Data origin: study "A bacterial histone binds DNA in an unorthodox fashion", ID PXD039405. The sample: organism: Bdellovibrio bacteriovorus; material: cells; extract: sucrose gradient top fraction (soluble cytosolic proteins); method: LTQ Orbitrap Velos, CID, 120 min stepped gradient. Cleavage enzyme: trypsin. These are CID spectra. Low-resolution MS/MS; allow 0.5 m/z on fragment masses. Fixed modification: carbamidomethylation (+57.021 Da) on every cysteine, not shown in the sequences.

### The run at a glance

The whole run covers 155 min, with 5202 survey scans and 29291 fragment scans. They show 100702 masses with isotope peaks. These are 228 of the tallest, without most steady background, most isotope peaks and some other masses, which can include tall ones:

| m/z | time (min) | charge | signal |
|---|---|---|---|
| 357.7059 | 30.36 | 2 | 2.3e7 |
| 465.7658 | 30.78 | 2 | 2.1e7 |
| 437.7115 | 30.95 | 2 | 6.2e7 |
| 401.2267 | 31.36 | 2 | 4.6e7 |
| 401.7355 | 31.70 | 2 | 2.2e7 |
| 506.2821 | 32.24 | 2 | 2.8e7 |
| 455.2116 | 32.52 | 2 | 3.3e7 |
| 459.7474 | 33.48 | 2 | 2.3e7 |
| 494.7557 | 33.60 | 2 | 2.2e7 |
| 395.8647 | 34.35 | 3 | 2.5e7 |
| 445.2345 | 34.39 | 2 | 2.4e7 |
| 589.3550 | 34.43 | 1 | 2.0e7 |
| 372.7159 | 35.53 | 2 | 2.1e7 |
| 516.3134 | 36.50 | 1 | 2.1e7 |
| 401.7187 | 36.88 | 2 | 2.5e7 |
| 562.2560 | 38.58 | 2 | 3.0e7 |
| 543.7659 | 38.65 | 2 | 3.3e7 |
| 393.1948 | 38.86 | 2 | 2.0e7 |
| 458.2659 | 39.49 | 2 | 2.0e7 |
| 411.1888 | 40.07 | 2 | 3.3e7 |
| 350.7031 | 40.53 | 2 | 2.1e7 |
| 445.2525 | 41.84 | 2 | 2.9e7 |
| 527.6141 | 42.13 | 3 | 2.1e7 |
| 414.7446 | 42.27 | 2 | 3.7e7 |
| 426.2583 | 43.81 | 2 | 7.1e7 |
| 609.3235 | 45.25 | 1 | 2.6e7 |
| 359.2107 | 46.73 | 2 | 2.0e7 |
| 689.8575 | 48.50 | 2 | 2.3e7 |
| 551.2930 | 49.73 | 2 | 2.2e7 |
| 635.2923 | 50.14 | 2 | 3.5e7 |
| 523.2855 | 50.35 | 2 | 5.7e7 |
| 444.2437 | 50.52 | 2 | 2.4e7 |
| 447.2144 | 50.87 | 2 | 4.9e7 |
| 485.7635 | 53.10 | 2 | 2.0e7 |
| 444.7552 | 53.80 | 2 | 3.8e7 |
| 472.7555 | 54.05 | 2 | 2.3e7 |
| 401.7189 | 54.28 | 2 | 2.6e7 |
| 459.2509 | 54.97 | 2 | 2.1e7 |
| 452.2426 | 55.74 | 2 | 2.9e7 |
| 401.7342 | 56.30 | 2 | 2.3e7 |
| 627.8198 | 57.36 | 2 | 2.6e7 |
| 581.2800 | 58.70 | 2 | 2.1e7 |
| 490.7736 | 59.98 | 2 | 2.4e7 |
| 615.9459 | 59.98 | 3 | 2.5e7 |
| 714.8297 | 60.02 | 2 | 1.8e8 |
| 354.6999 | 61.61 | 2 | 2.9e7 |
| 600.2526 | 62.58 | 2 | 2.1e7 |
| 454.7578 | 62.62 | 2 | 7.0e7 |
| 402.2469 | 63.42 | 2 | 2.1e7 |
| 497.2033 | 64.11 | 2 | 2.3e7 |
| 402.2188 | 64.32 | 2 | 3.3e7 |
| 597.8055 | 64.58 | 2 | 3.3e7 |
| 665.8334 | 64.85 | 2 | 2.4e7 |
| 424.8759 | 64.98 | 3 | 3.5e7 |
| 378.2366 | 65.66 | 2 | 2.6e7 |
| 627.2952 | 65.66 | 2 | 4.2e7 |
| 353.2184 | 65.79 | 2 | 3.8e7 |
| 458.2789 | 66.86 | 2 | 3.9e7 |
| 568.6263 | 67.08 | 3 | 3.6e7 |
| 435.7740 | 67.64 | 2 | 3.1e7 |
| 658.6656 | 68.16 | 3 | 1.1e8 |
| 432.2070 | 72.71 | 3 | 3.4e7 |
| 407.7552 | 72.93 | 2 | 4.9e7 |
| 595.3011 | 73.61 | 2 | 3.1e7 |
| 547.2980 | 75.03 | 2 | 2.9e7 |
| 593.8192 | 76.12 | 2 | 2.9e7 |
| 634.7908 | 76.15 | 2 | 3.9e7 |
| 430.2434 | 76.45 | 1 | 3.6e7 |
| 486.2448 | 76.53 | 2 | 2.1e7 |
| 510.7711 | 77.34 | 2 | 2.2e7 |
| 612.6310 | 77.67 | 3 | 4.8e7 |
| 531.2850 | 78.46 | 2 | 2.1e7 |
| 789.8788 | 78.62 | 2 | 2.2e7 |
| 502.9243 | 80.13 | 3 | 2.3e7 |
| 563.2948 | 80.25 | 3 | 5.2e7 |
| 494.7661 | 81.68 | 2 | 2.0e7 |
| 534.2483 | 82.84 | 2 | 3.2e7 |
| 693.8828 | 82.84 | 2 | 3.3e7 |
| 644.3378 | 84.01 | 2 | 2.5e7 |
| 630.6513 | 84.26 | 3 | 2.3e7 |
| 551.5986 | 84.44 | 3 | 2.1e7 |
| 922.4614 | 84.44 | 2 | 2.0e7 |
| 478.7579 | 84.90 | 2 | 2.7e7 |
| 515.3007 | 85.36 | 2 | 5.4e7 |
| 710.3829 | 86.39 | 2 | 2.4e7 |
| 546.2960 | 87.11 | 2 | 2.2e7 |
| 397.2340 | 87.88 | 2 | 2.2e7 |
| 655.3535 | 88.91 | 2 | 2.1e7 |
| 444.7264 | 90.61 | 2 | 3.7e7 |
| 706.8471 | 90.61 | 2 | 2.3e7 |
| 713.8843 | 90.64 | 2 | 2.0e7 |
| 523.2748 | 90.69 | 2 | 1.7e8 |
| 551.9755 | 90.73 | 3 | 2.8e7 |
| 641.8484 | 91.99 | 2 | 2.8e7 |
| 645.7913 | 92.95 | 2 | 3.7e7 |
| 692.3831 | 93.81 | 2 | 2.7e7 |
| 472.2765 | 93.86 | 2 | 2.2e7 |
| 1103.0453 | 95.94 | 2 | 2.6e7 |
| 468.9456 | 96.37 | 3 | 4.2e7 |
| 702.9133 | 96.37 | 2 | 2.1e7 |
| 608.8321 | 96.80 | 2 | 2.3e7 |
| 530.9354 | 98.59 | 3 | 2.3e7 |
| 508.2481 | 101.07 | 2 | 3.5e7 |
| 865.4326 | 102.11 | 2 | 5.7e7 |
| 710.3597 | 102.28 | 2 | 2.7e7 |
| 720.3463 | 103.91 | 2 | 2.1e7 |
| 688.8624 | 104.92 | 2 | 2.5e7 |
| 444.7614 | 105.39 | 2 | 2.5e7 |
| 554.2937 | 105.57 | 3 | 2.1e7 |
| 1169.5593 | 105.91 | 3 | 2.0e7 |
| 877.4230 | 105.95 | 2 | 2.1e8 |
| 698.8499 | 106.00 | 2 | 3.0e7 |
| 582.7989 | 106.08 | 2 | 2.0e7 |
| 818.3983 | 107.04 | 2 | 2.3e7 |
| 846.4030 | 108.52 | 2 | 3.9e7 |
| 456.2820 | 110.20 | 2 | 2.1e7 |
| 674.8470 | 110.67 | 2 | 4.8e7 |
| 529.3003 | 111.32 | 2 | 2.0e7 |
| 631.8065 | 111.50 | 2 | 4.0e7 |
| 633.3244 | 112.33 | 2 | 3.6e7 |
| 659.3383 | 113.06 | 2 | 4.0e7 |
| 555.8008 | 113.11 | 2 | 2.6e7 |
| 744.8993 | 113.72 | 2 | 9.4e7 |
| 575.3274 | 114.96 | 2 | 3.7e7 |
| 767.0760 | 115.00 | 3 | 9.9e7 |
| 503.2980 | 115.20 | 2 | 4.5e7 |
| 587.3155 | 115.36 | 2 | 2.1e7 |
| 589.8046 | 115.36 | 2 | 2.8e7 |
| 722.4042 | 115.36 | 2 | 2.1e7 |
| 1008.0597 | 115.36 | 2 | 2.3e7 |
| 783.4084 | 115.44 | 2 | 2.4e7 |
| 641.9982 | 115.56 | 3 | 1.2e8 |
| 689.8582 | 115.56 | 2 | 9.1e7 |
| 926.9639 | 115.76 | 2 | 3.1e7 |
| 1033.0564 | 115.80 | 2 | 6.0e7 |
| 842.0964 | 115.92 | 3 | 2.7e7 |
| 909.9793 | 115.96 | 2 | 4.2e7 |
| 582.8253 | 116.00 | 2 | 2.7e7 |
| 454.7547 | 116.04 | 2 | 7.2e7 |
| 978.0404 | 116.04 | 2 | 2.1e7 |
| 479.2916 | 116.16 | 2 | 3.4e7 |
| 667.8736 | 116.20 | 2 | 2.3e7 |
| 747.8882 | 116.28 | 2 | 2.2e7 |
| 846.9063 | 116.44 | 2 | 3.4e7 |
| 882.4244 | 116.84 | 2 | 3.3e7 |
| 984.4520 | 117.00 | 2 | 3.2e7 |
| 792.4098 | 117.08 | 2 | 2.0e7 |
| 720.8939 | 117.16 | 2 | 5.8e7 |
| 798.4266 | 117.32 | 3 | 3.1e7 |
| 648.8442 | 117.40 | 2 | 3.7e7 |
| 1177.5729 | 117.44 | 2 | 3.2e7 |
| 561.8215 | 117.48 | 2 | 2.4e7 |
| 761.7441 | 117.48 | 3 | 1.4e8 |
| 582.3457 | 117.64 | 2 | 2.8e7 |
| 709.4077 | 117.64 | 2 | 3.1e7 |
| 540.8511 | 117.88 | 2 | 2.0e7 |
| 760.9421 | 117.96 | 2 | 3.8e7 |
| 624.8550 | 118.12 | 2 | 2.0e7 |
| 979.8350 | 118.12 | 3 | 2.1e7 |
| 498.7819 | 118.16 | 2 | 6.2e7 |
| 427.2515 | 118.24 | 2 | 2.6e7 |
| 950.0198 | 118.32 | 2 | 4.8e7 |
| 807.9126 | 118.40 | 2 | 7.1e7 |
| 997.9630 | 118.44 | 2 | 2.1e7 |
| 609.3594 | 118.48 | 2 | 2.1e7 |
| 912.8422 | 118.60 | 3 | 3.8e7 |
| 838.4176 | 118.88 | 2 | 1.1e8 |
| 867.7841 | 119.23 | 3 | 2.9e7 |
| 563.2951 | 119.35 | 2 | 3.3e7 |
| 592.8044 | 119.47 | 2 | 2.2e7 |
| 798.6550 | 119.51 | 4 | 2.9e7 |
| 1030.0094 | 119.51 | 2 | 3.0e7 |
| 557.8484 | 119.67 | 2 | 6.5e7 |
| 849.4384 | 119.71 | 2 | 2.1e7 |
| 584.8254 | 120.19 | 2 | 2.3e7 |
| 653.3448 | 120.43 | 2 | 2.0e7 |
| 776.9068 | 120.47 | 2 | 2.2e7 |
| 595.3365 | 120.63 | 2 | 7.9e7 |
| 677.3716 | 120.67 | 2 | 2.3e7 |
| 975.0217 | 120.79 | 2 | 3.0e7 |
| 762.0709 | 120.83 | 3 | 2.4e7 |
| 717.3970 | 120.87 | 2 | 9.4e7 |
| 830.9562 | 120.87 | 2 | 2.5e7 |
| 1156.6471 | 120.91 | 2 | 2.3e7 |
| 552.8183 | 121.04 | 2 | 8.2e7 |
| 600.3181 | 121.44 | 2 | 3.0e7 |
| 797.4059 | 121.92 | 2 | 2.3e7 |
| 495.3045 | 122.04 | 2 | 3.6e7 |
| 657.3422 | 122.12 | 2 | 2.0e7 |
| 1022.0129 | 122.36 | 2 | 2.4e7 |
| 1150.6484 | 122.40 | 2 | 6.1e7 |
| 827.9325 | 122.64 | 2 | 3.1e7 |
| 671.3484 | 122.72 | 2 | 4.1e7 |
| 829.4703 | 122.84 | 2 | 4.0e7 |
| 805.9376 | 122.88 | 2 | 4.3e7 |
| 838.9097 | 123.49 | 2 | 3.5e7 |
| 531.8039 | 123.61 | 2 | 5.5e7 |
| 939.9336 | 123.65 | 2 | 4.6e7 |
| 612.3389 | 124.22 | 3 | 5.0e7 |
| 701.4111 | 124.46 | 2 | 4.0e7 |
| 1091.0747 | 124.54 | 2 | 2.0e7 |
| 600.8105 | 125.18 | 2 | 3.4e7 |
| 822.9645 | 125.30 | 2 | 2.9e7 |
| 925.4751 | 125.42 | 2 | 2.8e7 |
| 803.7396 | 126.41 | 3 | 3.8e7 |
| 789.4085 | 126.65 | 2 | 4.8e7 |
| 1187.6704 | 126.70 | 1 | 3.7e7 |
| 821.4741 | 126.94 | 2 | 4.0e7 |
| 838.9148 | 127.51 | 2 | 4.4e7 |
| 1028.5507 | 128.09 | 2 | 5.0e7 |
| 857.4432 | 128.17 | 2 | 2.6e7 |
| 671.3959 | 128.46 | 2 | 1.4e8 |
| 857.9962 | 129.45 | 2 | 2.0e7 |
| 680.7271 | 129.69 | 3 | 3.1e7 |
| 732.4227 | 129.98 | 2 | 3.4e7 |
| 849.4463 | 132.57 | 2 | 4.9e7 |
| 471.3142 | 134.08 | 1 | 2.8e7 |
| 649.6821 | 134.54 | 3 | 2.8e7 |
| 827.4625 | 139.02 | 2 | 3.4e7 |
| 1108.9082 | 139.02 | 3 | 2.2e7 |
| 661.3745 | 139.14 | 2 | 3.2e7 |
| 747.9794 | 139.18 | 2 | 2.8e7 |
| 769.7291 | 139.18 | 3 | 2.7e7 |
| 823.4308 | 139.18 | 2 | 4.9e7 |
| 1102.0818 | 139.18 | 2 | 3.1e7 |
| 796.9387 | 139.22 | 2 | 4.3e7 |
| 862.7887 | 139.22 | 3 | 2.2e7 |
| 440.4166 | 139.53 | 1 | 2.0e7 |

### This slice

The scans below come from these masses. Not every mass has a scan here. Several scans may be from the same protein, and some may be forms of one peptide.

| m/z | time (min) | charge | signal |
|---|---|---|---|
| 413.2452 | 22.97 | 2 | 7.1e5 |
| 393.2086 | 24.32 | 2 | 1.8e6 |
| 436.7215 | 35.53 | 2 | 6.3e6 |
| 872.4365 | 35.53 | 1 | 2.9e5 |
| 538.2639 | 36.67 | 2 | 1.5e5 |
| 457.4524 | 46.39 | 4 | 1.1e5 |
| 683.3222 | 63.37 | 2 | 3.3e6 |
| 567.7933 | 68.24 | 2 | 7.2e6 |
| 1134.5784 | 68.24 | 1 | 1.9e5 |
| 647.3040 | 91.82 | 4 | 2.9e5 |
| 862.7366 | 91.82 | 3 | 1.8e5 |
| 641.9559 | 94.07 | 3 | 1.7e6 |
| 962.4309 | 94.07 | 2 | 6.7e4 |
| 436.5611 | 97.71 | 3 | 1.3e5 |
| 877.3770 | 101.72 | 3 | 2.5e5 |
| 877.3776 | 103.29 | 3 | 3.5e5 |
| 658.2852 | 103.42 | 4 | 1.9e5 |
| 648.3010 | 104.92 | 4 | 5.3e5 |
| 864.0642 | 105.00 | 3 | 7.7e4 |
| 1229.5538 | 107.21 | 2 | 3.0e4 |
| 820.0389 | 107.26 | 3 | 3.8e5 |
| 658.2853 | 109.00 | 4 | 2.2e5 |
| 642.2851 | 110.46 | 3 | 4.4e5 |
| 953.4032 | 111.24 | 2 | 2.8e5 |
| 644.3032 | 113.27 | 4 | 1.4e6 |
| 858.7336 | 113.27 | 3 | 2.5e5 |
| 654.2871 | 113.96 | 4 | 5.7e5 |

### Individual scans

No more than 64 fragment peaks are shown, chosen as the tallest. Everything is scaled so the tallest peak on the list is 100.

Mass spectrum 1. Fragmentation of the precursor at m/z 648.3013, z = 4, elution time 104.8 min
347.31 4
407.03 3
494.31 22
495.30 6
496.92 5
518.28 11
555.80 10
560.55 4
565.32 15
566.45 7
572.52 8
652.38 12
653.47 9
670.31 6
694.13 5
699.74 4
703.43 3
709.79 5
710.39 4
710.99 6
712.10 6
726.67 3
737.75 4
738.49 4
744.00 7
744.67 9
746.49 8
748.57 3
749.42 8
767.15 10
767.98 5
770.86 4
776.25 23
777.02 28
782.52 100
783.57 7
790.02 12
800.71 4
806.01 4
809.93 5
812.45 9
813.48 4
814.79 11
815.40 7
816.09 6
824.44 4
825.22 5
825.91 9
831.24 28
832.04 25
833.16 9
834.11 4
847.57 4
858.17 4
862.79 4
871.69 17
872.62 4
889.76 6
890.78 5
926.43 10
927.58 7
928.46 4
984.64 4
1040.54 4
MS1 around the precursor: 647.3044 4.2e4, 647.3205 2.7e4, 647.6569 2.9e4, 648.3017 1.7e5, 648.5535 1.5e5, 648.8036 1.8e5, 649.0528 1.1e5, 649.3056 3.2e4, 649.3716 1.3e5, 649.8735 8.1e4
Possible peptides:
1. VM(ox)DTCLILHADHELNCSAFATR (99%)
Source protein: Citrate synthase (citZ, Q6MQB4)
Ion assignments: y3 (347.31); y4 (494.31); y4 iso1 (495.30); b13^3 (518.28); b14^3 (555.80); y5 (565.32); y5 iso1 (566.45); y6 (652.38); y12^2 (710.99); y13^2 (746.49); b13^2 or y20-H2O^3 (776.25); y20^3 (782.52); y7 (812.45); y7 iso1 (813.48); y14^2 (814.79); y21^3 (831.24); y15^2 (871.69); y8 (926.43); y8 iso1 (927.58); y17^2 (984.64)

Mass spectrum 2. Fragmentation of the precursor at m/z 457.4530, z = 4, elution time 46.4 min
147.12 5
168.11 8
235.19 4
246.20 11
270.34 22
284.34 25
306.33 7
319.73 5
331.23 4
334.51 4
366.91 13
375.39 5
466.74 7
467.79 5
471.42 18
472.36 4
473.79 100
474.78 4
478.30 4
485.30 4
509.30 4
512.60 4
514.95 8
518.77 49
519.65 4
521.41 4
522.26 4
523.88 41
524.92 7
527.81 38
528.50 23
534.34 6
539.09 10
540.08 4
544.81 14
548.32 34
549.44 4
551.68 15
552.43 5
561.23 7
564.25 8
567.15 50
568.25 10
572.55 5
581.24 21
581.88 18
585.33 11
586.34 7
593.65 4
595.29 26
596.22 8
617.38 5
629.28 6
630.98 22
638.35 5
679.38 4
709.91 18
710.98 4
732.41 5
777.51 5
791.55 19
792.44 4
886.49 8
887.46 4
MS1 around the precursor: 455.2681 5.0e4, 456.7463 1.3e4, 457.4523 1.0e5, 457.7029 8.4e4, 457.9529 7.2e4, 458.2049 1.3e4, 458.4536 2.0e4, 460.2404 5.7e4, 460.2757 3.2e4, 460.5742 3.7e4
Possible peptides: unassigned

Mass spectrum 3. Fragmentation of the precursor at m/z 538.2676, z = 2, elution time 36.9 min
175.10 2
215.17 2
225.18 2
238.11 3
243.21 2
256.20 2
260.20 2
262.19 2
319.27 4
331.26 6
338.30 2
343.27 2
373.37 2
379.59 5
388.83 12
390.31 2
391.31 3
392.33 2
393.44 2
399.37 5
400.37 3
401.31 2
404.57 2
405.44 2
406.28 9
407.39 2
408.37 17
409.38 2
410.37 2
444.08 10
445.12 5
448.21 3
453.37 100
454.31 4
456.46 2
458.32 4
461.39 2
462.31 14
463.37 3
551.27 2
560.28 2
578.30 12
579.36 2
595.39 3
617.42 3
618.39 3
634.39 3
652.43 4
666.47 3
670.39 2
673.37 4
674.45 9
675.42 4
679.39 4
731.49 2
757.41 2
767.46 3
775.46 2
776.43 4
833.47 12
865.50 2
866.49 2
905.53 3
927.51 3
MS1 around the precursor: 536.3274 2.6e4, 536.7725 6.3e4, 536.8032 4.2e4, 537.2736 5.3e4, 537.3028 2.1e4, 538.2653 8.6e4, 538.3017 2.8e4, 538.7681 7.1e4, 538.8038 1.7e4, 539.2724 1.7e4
Possible peptides:
1. ELGPTATSGDK (95%)
Source protein: Putative dimethyladenosine transferase (Bd0447, Q6MQL8)
Ion assignments: b2-H2O (225.18); b2 (243.21); y2 (262.19); y3 (319.27); y8^2 (388.83); y4 (406.28); y4 iso1 (407.39); y9-H2O^2 (408.37); b6-H2O (551.27); y6-H2O (560.28); y6 (578.30); y6 iso1 (579.36); b7-H2O (652.43); b7 (670.39); y7 (679.39); b8 (757.41); y8 (776.43); y9 (833.47)

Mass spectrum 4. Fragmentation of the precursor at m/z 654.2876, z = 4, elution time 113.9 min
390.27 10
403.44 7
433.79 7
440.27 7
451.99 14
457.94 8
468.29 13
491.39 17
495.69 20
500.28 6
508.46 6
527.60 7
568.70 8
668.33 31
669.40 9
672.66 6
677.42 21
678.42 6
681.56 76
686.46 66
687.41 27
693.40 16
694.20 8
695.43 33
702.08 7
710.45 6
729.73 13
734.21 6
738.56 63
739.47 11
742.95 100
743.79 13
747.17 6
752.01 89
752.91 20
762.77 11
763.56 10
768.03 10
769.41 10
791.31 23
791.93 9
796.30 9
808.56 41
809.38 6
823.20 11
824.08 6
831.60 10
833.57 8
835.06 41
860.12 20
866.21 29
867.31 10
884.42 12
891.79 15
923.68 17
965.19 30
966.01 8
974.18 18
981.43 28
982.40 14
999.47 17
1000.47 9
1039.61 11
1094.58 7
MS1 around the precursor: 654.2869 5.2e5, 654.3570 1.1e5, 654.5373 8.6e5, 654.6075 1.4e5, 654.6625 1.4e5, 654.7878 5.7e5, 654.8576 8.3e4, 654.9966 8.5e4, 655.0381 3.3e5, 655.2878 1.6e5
Possible peptides:
1. DAGIHHMYEM(ox)STLIDDTMFNEK (75%)
2. DAGIHHM(ox)YEMSTLIDDTMFNEK (20%)
Source protein: Citrate synthase (citZ, Q6MQB4)
Ion assignments, assuming the first: y3 (390.27); y8^2 (500.28); y5 (668.33); y5 iso1 (669.40); b12-H2O^2 (686.46); b12^2 (695.43); b13^2 (752.01); y6 (769.41); y19^3 (791.31); b14^2 (808.56); y7 (884.42); b16^2 (923.68); b17^2 (974.18); y8-H2O (981.43); y8-H2O iso1 (982.40); y8 (999.47); y8 iso1 (1000.47); b18^2 (1039.61); y9-H2O (1094.58)

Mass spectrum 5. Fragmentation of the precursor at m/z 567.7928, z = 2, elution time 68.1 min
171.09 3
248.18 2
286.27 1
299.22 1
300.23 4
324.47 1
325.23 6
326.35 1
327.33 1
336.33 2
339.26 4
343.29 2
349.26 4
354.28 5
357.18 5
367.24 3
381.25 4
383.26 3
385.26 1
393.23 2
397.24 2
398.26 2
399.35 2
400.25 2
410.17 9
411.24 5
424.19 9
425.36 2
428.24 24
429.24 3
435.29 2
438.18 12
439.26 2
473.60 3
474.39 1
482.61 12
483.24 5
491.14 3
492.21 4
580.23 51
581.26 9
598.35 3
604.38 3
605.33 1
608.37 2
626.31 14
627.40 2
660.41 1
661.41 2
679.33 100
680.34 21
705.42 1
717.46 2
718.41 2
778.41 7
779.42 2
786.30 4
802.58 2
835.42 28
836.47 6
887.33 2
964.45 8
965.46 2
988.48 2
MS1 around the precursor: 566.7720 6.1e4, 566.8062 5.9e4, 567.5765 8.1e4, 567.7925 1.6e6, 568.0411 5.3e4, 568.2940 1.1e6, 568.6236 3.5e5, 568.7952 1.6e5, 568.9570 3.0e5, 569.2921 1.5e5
Possible peptides:
1. GLEGVVACTTK (99%)
Source protein: Citrate synthase (citZ, Q6MQB4)
Ion assignments: b2 (171.09); y2 (248.18); b3 (300.23); b4-H2O (339.26); y3 (349.26); b4 (357.18); a5 (428.24); b5-H2O (438.18); b5-H2O iso1 (439.26); y9^2 (482.61); y4-H2O (491.14); y4-NH3 (492.21); y5 (580.23); y5 iso1 (581.26); a7 (598.35); b7-H2O (608.37); b7 (626.31); b7 iso1 (627.40); y6-H2O (661.41); y6 (679.33); y6 iso1 (680.34); y7 (778.41); y7 iso1 (779.42); b8 (786.30); y8 (835.42); y8 iso1 (836.47); b9 (887.33); y9 (964.45); y9 iso1 (965.46); b10 (988.48)

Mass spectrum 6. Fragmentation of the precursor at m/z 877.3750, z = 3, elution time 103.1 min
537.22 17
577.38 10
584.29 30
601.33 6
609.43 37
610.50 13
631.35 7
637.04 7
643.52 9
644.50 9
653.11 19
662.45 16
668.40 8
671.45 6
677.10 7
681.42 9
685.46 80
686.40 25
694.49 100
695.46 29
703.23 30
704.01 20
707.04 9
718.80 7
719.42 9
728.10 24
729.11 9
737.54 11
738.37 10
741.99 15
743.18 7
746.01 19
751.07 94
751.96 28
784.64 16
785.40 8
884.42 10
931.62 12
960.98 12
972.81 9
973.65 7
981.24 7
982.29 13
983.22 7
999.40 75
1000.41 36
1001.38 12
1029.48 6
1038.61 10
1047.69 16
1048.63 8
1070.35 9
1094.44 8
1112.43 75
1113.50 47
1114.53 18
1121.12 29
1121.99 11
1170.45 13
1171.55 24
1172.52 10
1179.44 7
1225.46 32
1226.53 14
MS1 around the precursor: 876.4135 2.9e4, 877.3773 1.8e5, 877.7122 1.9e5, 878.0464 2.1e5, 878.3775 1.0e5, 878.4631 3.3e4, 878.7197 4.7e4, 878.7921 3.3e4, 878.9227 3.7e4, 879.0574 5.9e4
Possible peptides:
1. DAGIHHM(ox)YEM(ox)STLIDDTMFNEK (99%)
Source protein: Citrate synthase (citZ, Q6MQB4)
Ion assignments: y4 (537.22); b10^2 (609.43); b6 (631.35); y5 (668.40); b12-H2O^2 (694.49); b12^2 (703.23); b13-H2O^2 (751.07); y7 (884.42); b16^2 (931.62); y8-H2O (981.24); y8-NH3 or b17^2 (982.29); y8 (999.40); b18-H2O^2 (1038.61); b18^2 (1047.69); b9 (1070.35); y9-H2O (1094.44); y9 (1112.43); y9 iso1 (1113.50); b19^2 (1121.12); y10 (1225.46); y10 iso1 (1226.53)

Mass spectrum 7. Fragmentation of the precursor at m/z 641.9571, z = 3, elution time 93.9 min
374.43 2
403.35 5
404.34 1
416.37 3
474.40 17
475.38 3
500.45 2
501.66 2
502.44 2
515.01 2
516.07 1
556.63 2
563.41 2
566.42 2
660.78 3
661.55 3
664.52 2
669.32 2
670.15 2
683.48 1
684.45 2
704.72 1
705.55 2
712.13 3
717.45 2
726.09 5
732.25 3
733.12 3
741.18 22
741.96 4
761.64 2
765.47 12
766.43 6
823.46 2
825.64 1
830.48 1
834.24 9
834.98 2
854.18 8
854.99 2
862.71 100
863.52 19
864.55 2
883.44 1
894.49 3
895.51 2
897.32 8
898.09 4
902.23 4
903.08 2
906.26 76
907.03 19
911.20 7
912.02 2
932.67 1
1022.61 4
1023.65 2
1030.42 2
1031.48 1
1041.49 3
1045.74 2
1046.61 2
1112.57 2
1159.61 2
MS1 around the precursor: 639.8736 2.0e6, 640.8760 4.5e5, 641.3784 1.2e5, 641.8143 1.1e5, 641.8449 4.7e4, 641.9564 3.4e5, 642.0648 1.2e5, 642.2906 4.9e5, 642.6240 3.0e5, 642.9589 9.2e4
Possible peptides:
1. ISGWCAHAFEQYANNR (99%)
Source protein: Citrate synthase (citZ, Q6MQB4)
Ion assignments: y3 (403.35); y3 iso1 (404.34); a4 (416.37); y4 (474.40); y4 iso1 (475.38); b12^2 (726.09); y12^2 (741.18); b13^2 (761.64); y6 (765.47); y6 iso1 (766.43); y13^2 (834.24); y14^2 (862.71); y7 (894.49); y7 iso1 (895.51); y15-H2O^2 or y15-NH3^2 (897.32); y15^2 (906.26); y8 (1041.49)

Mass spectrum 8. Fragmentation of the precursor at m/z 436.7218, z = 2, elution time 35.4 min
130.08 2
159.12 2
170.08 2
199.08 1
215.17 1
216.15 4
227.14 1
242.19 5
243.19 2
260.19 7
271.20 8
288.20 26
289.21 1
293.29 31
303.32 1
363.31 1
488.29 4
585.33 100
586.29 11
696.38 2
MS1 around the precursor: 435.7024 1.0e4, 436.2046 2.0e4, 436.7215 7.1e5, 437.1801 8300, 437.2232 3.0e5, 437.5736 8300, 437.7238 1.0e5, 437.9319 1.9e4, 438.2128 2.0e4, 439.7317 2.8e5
Possible peptides:
1. WTPANQR (98%)
Source protein: Citrate synthase (citZ, Q6MQB4)
Ion assignments: a2 (260.19); b2-NH3 (271.20); b2 (288.20); y5^2 (293.29); y4 (488.29); y5 (585.33); y5 iso1 (586.29)

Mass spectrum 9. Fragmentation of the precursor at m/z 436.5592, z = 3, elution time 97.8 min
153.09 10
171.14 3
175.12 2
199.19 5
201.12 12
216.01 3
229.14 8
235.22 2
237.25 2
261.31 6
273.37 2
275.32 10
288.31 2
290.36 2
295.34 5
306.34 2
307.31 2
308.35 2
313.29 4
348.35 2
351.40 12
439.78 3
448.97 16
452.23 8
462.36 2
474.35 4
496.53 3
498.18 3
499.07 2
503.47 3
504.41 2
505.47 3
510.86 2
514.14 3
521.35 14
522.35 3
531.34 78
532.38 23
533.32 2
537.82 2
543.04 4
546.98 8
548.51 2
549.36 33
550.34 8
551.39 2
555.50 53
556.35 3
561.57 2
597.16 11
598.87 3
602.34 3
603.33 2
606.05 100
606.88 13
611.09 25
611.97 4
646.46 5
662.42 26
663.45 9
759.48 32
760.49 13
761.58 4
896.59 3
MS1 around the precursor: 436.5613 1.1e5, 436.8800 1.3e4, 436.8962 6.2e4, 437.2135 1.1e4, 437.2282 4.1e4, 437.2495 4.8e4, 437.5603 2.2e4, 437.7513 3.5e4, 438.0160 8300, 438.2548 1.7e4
Possible peptides:
1. PTNVHPMGWLR (99%)
Source protein: Citrate synthase (citZ, Q6MQB4)
Ion assignments: a2 (171.14); y1 (175.12); b2 (199.19); b5^2 (275.32); y2 (288.31); b3 (313.29); y7^2 (448.97); y3 (474.35); b9^2 (510.86); y4 (531.34); y4 iso1 (532.38); b5 (549.36); b5 iso1 (550.34); y9^2 (555.50); y10^2 (606.05); b6 (646.46); y5 (662.42); y5 iso1 (663.45); y6 (759.48); y6 iso1 (760.49); y7 (896.59)

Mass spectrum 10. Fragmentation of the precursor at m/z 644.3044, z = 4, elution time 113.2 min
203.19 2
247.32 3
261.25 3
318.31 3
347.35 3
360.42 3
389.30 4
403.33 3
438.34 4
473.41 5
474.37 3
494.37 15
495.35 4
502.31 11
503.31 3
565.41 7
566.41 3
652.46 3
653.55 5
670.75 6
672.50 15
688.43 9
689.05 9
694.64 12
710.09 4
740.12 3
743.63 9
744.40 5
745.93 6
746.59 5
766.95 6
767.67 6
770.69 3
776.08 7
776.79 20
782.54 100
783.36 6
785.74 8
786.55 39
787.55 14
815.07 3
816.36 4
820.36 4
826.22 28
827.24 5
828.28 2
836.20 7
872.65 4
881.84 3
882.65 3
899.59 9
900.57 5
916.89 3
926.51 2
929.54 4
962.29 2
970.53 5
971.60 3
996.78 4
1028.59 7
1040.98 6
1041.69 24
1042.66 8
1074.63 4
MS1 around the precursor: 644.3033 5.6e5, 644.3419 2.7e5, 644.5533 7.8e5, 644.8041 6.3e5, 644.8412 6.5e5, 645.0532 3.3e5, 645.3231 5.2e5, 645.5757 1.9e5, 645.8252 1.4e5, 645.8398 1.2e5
Against scan 1, the neutral mass is about 15.99 Da lighter. The peaks in common include scan 1's y3, y4, y5, y6, y8, y13^2 and y14^2.
Possible peptides:
1. VMDTCLILHADHELNCSAFATR (99%)
Source protein: Citrate synthase (citZ, Q6MQB4)
Ion assignments: a2 (203.19); y3 (347.35); y4 (494.37); y4 iso1 (495.35); y5 (565.41); y5 iso1 (566.41); y6 (652.46); b18^3 or b12-H2O^2 (694.64); b19^3 or y19^3 (743.63); y13^2 (746.59); y14^2 (815.07); y8 (926.51); b18^2 (1040.98)

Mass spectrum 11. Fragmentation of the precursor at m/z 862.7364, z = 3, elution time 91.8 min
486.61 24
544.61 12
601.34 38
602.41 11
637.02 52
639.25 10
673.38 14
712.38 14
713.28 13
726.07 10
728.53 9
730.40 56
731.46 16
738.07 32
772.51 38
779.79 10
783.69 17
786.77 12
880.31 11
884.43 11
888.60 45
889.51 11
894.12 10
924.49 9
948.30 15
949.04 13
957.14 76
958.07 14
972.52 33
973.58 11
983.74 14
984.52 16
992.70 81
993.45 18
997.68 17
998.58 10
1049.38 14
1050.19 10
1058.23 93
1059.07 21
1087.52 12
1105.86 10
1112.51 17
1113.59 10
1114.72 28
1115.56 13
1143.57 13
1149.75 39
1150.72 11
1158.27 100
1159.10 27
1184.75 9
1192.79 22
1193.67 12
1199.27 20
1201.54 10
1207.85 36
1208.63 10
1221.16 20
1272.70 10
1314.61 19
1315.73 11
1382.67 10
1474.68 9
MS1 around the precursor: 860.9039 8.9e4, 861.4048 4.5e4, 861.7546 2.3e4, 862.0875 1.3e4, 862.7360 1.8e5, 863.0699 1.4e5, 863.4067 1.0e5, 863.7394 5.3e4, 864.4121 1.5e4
Possible peptides:
1. TAVSLMAHWDSDANDNGAEANLRK (99%)
Source protein: Citrate synthase (citZ, Q6MQB4)
Ion assignments: y5 (601.34); y5 iso1 (602.41); y12^2 (637.02); y6-H2O (712.38); y6 (730.40); y6 iso1 (731.46); y14^2 (738.07); y21^3 (772.51); b17-H2O^2 (884.43); y16^2 (888.60); y17^2 (957.14); y9 (972.52); y9 iso1 (973.58); y18^2 (992.70); b19^2 (993.45); y19^2 (1058.23); y10 (1087.52); b10 (1112.51); b10 iso1 (1113.59); y20^2 (1114.72); y21^2 (1158.27); y11 (1201.54); y22^2 (1207.85); y12 (1272.70); b12 (1314.61); b12 iso1 (1315.73); y14 (1474.68)

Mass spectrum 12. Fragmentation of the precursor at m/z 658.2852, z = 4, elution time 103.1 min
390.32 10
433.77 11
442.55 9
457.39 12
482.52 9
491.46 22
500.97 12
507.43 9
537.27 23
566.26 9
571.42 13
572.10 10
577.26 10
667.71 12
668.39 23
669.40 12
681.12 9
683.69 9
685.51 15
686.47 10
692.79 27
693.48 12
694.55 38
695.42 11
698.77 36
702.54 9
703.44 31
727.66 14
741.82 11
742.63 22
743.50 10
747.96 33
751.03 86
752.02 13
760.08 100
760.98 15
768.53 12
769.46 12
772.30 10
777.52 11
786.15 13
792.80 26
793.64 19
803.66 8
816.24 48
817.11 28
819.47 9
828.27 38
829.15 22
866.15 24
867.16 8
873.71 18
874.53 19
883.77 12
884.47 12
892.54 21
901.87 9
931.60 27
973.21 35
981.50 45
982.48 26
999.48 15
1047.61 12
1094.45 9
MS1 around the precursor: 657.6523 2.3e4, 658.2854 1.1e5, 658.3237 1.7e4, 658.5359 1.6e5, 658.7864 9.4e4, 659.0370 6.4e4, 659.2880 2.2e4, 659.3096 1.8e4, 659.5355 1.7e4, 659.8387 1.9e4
Same neutral mass as scan 6, in a different charge state and at about the same time. The peaks in common include that scan's b12^2, b16^2, b18^2, y4, y5, y7 and y8.
Possible peptides:
1. DAGIHHM(ox)YEM(ox)STLIDDTMFNEK (90%)
Source protein: Citrate synthase (citZ, Q6MQB4)
Ion assignments: y3 (390.32); y4 (537.27); y5 (668.39); y5 iso1 (669.40); b12-H2O^2 (694.55); b12^2 (703.44); b19^3 (747.96); b13-H2O^2 (751.03); b13^2 (760.08); y6 (769.46); b14^2 (816.24); y7 (884.47); b16^2 (931.60); b17-H2O^2 (973.21); y8 (999.48); b18^2 (1047.61); y9-H2O (1094.45)

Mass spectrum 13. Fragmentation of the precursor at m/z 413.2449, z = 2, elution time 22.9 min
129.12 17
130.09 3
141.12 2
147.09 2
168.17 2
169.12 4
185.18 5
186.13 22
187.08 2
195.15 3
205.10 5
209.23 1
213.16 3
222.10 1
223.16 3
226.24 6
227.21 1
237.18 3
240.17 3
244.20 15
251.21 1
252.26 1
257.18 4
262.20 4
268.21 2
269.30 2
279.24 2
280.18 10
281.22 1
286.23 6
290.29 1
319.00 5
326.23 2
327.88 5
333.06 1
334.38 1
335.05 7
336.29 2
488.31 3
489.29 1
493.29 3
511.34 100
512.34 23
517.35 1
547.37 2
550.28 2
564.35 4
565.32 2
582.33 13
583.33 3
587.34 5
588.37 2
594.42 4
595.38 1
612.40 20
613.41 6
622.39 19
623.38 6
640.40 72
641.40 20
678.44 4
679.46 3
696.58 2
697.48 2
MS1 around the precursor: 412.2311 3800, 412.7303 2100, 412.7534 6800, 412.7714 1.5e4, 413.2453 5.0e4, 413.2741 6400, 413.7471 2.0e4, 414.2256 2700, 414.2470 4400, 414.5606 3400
Possible peptides:
1. GKEPVAPK (98%)
Source protein: Citrate synthase (citZ, Q6MQB4)
Ion assignments: y1-H2O (129.12); y1 (147.09); b2-NH3 (169.12); b2 (186.13); y2-H2O (226.24); y2 (244.20); y5 (511.34); y5 iso1 (512.34); b6-H2O (564.35); b6 (582.33); b6 iso1 (583.33); y6-H2O (622.39); y6 (640.40); y6 iso1 (641.40)

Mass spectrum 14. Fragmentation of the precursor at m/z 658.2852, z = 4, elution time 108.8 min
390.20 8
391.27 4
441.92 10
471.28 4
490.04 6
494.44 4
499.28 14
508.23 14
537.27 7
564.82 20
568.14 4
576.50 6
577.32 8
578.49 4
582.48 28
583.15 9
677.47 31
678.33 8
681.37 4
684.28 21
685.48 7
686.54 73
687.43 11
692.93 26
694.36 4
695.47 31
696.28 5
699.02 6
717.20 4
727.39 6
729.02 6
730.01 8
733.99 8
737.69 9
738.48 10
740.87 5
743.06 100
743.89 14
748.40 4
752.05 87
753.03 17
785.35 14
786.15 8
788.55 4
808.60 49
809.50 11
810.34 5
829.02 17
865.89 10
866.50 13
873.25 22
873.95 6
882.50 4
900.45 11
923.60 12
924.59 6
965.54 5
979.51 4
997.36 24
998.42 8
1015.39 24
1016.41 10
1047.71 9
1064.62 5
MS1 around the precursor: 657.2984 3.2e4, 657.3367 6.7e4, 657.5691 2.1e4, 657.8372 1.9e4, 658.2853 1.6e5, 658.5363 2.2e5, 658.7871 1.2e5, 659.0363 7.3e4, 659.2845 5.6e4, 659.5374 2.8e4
The same precursor as scan 12, but 6 min later. A modification may sit on another residue here, which would move the fragments between the two sites. The peaks in common include scan 12's b18^2, y3 and y4.
Possible peptides:
1. DAGIHHMYEM(ox)STLIDDTM(ox)FNEK (60%)
2. DAGIHHM(ox)YEMSTLIDDTM(ox)FNEK (40%)
Source protein: Citrate synthase (citZ, Q6MQB4)
Ion assignments, assuming the first: y3 (390.20); y8^2 (508.23); y4 (537.27); y9^2 (564.82); y5 (684.28); y5 iso1 (685.48); b12-H2O^2 (686.54); b12^2 (695.47); b13-H2O^2 (743.06); b13^2 (752.05); y6 (785.35); y6 iso1 (786.15); b14^2 (808.60); b15^2 (865.89); y7 (900.45); b16^2 (923.60); y8-H2O (997.36); y8 (1015.39); y8 iso1 (1016.41); b18^2 (1047.71)

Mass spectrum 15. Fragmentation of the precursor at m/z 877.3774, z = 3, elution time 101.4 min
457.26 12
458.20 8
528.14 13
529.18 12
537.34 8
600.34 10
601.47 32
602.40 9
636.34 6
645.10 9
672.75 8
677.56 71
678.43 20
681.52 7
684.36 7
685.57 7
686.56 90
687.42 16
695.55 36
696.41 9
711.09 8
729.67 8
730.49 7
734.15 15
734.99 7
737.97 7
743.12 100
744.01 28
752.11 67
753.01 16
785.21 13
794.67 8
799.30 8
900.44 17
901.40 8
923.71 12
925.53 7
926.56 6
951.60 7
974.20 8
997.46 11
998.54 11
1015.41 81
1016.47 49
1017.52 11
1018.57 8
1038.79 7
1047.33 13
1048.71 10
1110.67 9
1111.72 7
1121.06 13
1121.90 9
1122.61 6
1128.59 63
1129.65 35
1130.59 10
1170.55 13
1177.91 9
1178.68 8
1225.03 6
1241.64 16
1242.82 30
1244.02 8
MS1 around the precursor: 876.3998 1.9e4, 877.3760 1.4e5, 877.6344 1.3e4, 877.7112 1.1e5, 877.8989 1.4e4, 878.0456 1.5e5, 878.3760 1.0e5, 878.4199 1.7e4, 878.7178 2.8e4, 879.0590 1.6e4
Possible peptides:
1. DAGIHHMYEM(ox)STLIDDTM(ox)FNEK (70%)
2. DAGIHHM(ox)YEMSTLIDDTM(ox)FNEK (25%)
Source protein: Citrate synthase (citZ, Q6MQB4)
Ion assignments, assuming the first: y4 (537.34); b10^2 (601.47); b11^2 (645.10); y5 (684.36); b12-H2O^2 (686.56); b12^2 (695.55); b13-H2O^2 (743.12); b13^2 (752.11); y7 (900.44); y7 iso1 (901.40); b16^2 (923.71); b8 (925.53); b17^2 (974.20); y8-H2O (997.46); y8 (1015.41); y8 iso1 (1016.47); b19^2 (1121.06); y9 (1128.59); y9 iso1 (1129.65); b20^2 (1177.91); y10 (1241.64); b21^2 (1242.82)

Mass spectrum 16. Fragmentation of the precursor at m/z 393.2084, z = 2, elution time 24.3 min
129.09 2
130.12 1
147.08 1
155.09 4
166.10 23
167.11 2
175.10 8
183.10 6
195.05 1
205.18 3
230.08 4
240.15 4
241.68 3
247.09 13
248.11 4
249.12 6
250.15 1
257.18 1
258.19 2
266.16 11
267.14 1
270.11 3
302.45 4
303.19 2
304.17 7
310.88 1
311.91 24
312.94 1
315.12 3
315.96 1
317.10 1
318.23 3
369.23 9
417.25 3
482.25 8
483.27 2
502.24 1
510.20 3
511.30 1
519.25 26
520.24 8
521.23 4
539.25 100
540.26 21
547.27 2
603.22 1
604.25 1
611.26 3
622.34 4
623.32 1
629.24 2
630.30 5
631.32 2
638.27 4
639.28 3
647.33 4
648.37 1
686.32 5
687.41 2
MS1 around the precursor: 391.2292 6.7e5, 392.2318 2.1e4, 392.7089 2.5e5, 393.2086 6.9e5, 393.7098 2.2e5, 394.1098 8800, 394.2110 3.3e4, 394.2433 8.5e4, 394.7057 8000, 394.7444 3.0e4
Possible peptides:
1. VM(ox)GIGHR (99%)
Source protein: Citrate synthase (citZ, Q6MQB4)
Ion assignments: y1 (175.10); y4^2 (241.68); b2 (247.09); y5^2 (270.11); b3 (304.17); y3 (369.23); b4 (417.25); y4 (482.25); y4 iso1 (483.27); y5 (539.25); y5 iso1 (540.26); b6 (611.26); y6 (686.32); y6 iso1 (687.41)

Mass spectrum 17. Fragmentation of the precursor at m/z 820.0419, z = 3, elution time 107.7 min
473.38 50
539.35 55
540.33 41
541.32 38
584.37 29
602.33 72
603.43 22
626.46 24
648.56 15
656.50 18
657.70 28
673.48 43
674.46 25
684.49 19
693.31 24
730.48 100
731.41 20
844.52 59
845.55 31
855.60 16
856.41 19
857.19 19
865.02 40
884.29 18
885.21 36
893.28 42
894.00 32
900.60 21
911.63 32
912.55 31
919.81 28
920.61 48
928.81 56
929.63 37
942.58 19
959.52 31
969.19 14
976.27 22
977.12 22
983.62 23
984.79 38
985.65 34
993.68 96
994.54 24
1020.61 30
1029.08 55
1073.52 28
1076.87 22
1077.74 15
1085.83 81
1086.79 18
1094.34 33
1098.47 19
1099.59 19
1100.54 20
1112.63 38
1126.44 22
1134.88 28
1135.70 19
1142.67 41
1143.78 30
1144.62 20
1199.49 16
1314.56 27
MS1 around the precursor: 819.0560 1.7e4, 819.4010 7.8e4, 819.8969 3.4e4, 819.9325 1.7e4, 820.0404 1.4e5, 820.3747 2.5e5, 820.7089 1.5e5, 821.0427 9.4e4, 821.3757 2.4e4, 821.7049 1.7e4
Against scan 11, this peptide measures about 128.08 Da lighter. The peaks in common include that scan's b10, b12 and b19^2. Moved by the same mass: that scan's y5 to 473.38 (y4 here), y6 to 602.33 (y5 here), y9 to 844.52 (y8 here), y10 to 959.52 (y9 here), y11 to 1073.52 (y10 here).
Possible peptides:
1. TAVSLMAHWDSDANDNGAEANLR (99%)
Source protein: Citrate synthase (citZ, Q6MQB4)
Ion assignments: y4 (473.38); y5-H2O (584.37); y5 (602.33); b7-H2O or y6-NH3 (656.50); y6 (673.48); b13-H2O^2 (684.49); b13^2 (693.31); y7 (730.48); y8 (844.52); y8 iso1 (845.55); b16^2 (865.02); y16^2 or b17^2 (893.28); y17^2 or b18^2 (928.81); y9 (959.52); b19^2 (993.68); b20^2 (1029.08); y10 (1073.52); y20^2 (1094.34); b10 (1112.63); b22^2 (1142.67); b11 (1199.49); b12 (1314.56)

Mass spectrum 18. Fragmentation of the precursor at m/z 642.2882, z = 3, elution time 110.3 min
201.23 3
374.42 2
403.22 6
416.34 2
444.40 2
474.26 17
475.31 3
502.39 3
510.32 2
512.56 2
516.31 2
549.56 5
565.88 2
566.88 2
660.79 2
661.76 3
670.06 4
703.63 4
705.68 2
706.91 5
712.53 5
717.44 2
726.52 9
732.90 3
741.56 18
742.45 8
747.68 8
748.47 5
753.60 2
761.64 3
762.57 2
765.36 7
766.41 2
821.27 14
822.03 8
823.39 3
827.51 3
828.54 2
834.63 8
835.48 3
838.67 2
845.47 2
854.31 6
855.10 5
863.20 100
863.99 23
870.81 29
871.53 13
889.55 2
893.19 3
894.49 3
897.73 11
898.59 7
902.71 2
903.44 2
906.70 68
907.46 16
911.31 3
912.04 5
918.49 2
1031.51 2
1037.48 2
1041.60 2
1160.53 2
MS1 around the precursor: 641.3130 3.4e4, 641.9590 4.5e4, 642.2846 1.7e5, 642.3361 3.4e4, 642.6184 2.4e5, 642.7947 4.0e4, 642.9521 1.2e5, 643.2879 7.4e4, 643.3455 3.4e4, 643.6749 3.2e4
Possible peptides: no confident match

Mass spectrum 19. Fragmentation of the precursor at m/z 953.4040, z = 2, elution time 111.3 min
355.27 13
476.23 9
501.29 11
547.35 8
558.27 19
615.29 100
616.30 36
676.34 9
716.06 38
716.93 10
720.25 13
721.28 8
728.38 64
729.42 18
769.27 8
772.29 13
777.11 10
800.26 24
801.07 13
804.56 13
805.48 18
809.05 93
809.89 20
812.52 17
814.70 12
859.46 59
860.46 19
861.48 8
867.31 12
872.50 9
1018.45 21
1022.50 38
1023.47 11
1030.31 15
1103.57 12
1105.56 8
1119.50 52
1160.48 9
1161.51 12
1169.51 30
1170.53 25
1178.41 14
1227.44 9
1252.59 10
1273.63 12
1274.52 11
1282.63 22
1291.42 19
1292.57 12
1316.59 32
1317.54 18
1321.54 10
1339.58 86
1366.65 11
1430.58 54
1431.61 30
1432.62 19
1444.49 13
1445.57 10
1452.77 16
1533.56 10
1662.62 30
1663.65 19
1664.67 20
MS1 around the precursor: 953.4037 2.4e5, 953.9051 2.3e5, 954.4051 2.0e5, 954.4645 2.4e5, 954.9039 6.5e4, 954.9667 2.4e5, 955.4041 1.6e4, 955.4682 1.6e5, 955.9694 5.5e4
Possible peptides:
1. SMAWNM(ox)M(ox)YMLGGGAEPK (99%)
Source protein: Citrate synthase (citZ, Q6MQB4)
Ion assignments: y3-H2O (355.27); b4 (476.23); y5 (501.29); y6 (558.27); y7 (615.29); y7 iso1 (616.30); y13^2 (716.06); b6-NH3 (720.25); b6-NH3 iso1 (721.28); y8 (728.38); y8 iso1 (729.42); y14^2 (809.05); y9 (859.46); y9 iso1 (860.46); b7-NH3 (867.31); y10 (1022.50); y10 iso1 (1023.47); b8-NH3 (1030.31); b9-H2O (1160.48); y11 (1169.51); y11 iso1 (1170.53); b9 (1178.41); b10 (1291.42); b10 iso1 (1292.57); y12 (1316.59); y12 iso1 (1317.54); y13 (1430.58); y13 iso1 (1431.61); b13-H2O (1444.49); b13-H2O iso1 (1445.57); b14 (1533.56); b15 (1662.62); b15 iso1 (1663.65)

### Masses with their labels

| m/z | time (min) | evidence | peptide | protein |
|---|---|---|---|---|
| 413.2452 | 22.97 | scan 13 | GKEPVAPK | citZ |
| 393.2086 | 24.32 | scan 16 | VM(ox)GIGHR | citZ |
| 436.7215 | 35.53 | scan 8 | WTPANQR | citZ |
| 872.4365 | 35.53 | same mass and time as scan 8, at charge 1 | WTPANQR | citZ |
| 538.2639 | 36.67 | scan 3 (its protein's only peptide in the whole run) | ELGPTATSGDK | Putative dimethyladenosine transferase (Q6MQL8) (rests on one peptide) |
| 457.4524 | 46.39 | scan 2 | no label | - |
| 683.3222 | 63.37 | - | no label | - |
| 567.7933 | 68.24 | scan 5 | GLEGVVACTTK | citZ |
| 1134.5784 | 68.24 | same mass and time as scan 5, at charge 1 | GLEGVVACTTK | citZ |
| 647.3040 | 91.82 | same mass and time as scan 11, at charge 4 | TAVSLMAHWDSDANDNGAEANLRK | citZ |
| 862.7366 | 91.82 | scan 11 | TAVSLMAHWDSDANDNGAEANLRK | citZ |
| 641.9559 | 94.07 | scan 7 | ISGWCAHAFEQYANNR | citZ |
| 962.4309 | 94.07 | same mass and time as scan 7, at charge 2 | ISGWCAHAFEQYANNR | citZ |
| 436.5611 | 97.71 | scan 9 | PTNVHPMGWLR | citZ |
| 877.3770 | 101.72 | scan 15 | DAGIHHMYEM(ox)STLIDDTM(ox)FNEK (site uncertain) | citZ |
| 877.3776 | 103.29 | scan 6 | DAGIHHM(ox)YEM(ox)STLIDDTMFNEK | citZ |
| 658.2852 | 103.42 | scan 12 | DAGIHHM(ox)YEM(ox)STLIDDTMFNEK | citZ |
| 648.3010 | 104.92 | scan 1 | VM(ox)DTCLILHADHELNCSAFATR | citZ |
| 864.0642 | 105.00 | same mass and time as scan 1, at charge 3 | VM(ox)DTCLILHADHELNCSAFATR | citZ |
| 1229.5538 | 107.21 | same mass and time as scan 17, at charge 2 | TAVSLMAHWDSDANDNGAEANLR | citZ |
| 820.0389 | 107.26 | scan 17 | TAVSLMAHWDSDANDNGAEANLR | citZ |
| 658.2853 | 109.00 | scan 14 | DAGIHHMYEM(ox)STLIDDTM(ox)FNEK (site uncertain) | citZ |
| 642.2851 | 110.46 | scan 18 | no label | - |
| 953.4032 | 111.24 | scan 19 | SMAWNM(ox)M(ox)YMLGGGAEPK | citZ |
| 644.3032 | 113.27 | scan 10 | VMDTCLILHADHELNCSAFATR | citZ |
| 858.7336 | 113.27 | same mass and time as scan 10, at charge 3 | VMDTCLILHADHELNCSAFATR | citZ |
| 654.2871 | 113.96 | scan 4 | DAGIHHMYEM(ox)STLIDDTMFNEK (site uncertain) | citZ |

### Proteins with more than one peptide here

- Scans 1, 4, 5, 6, 7, 8, 9, 10, 11, 12, 13, 14, 15, 16, 17 and 19: 11 peptides of Citrate synthase (citZ, Q6MQB4). These scans cover residues 14-24, 92-126, 147-154, 158-174, 180-201, 260-266, 288-309, 342-357 and 373-379 of its 379 residues.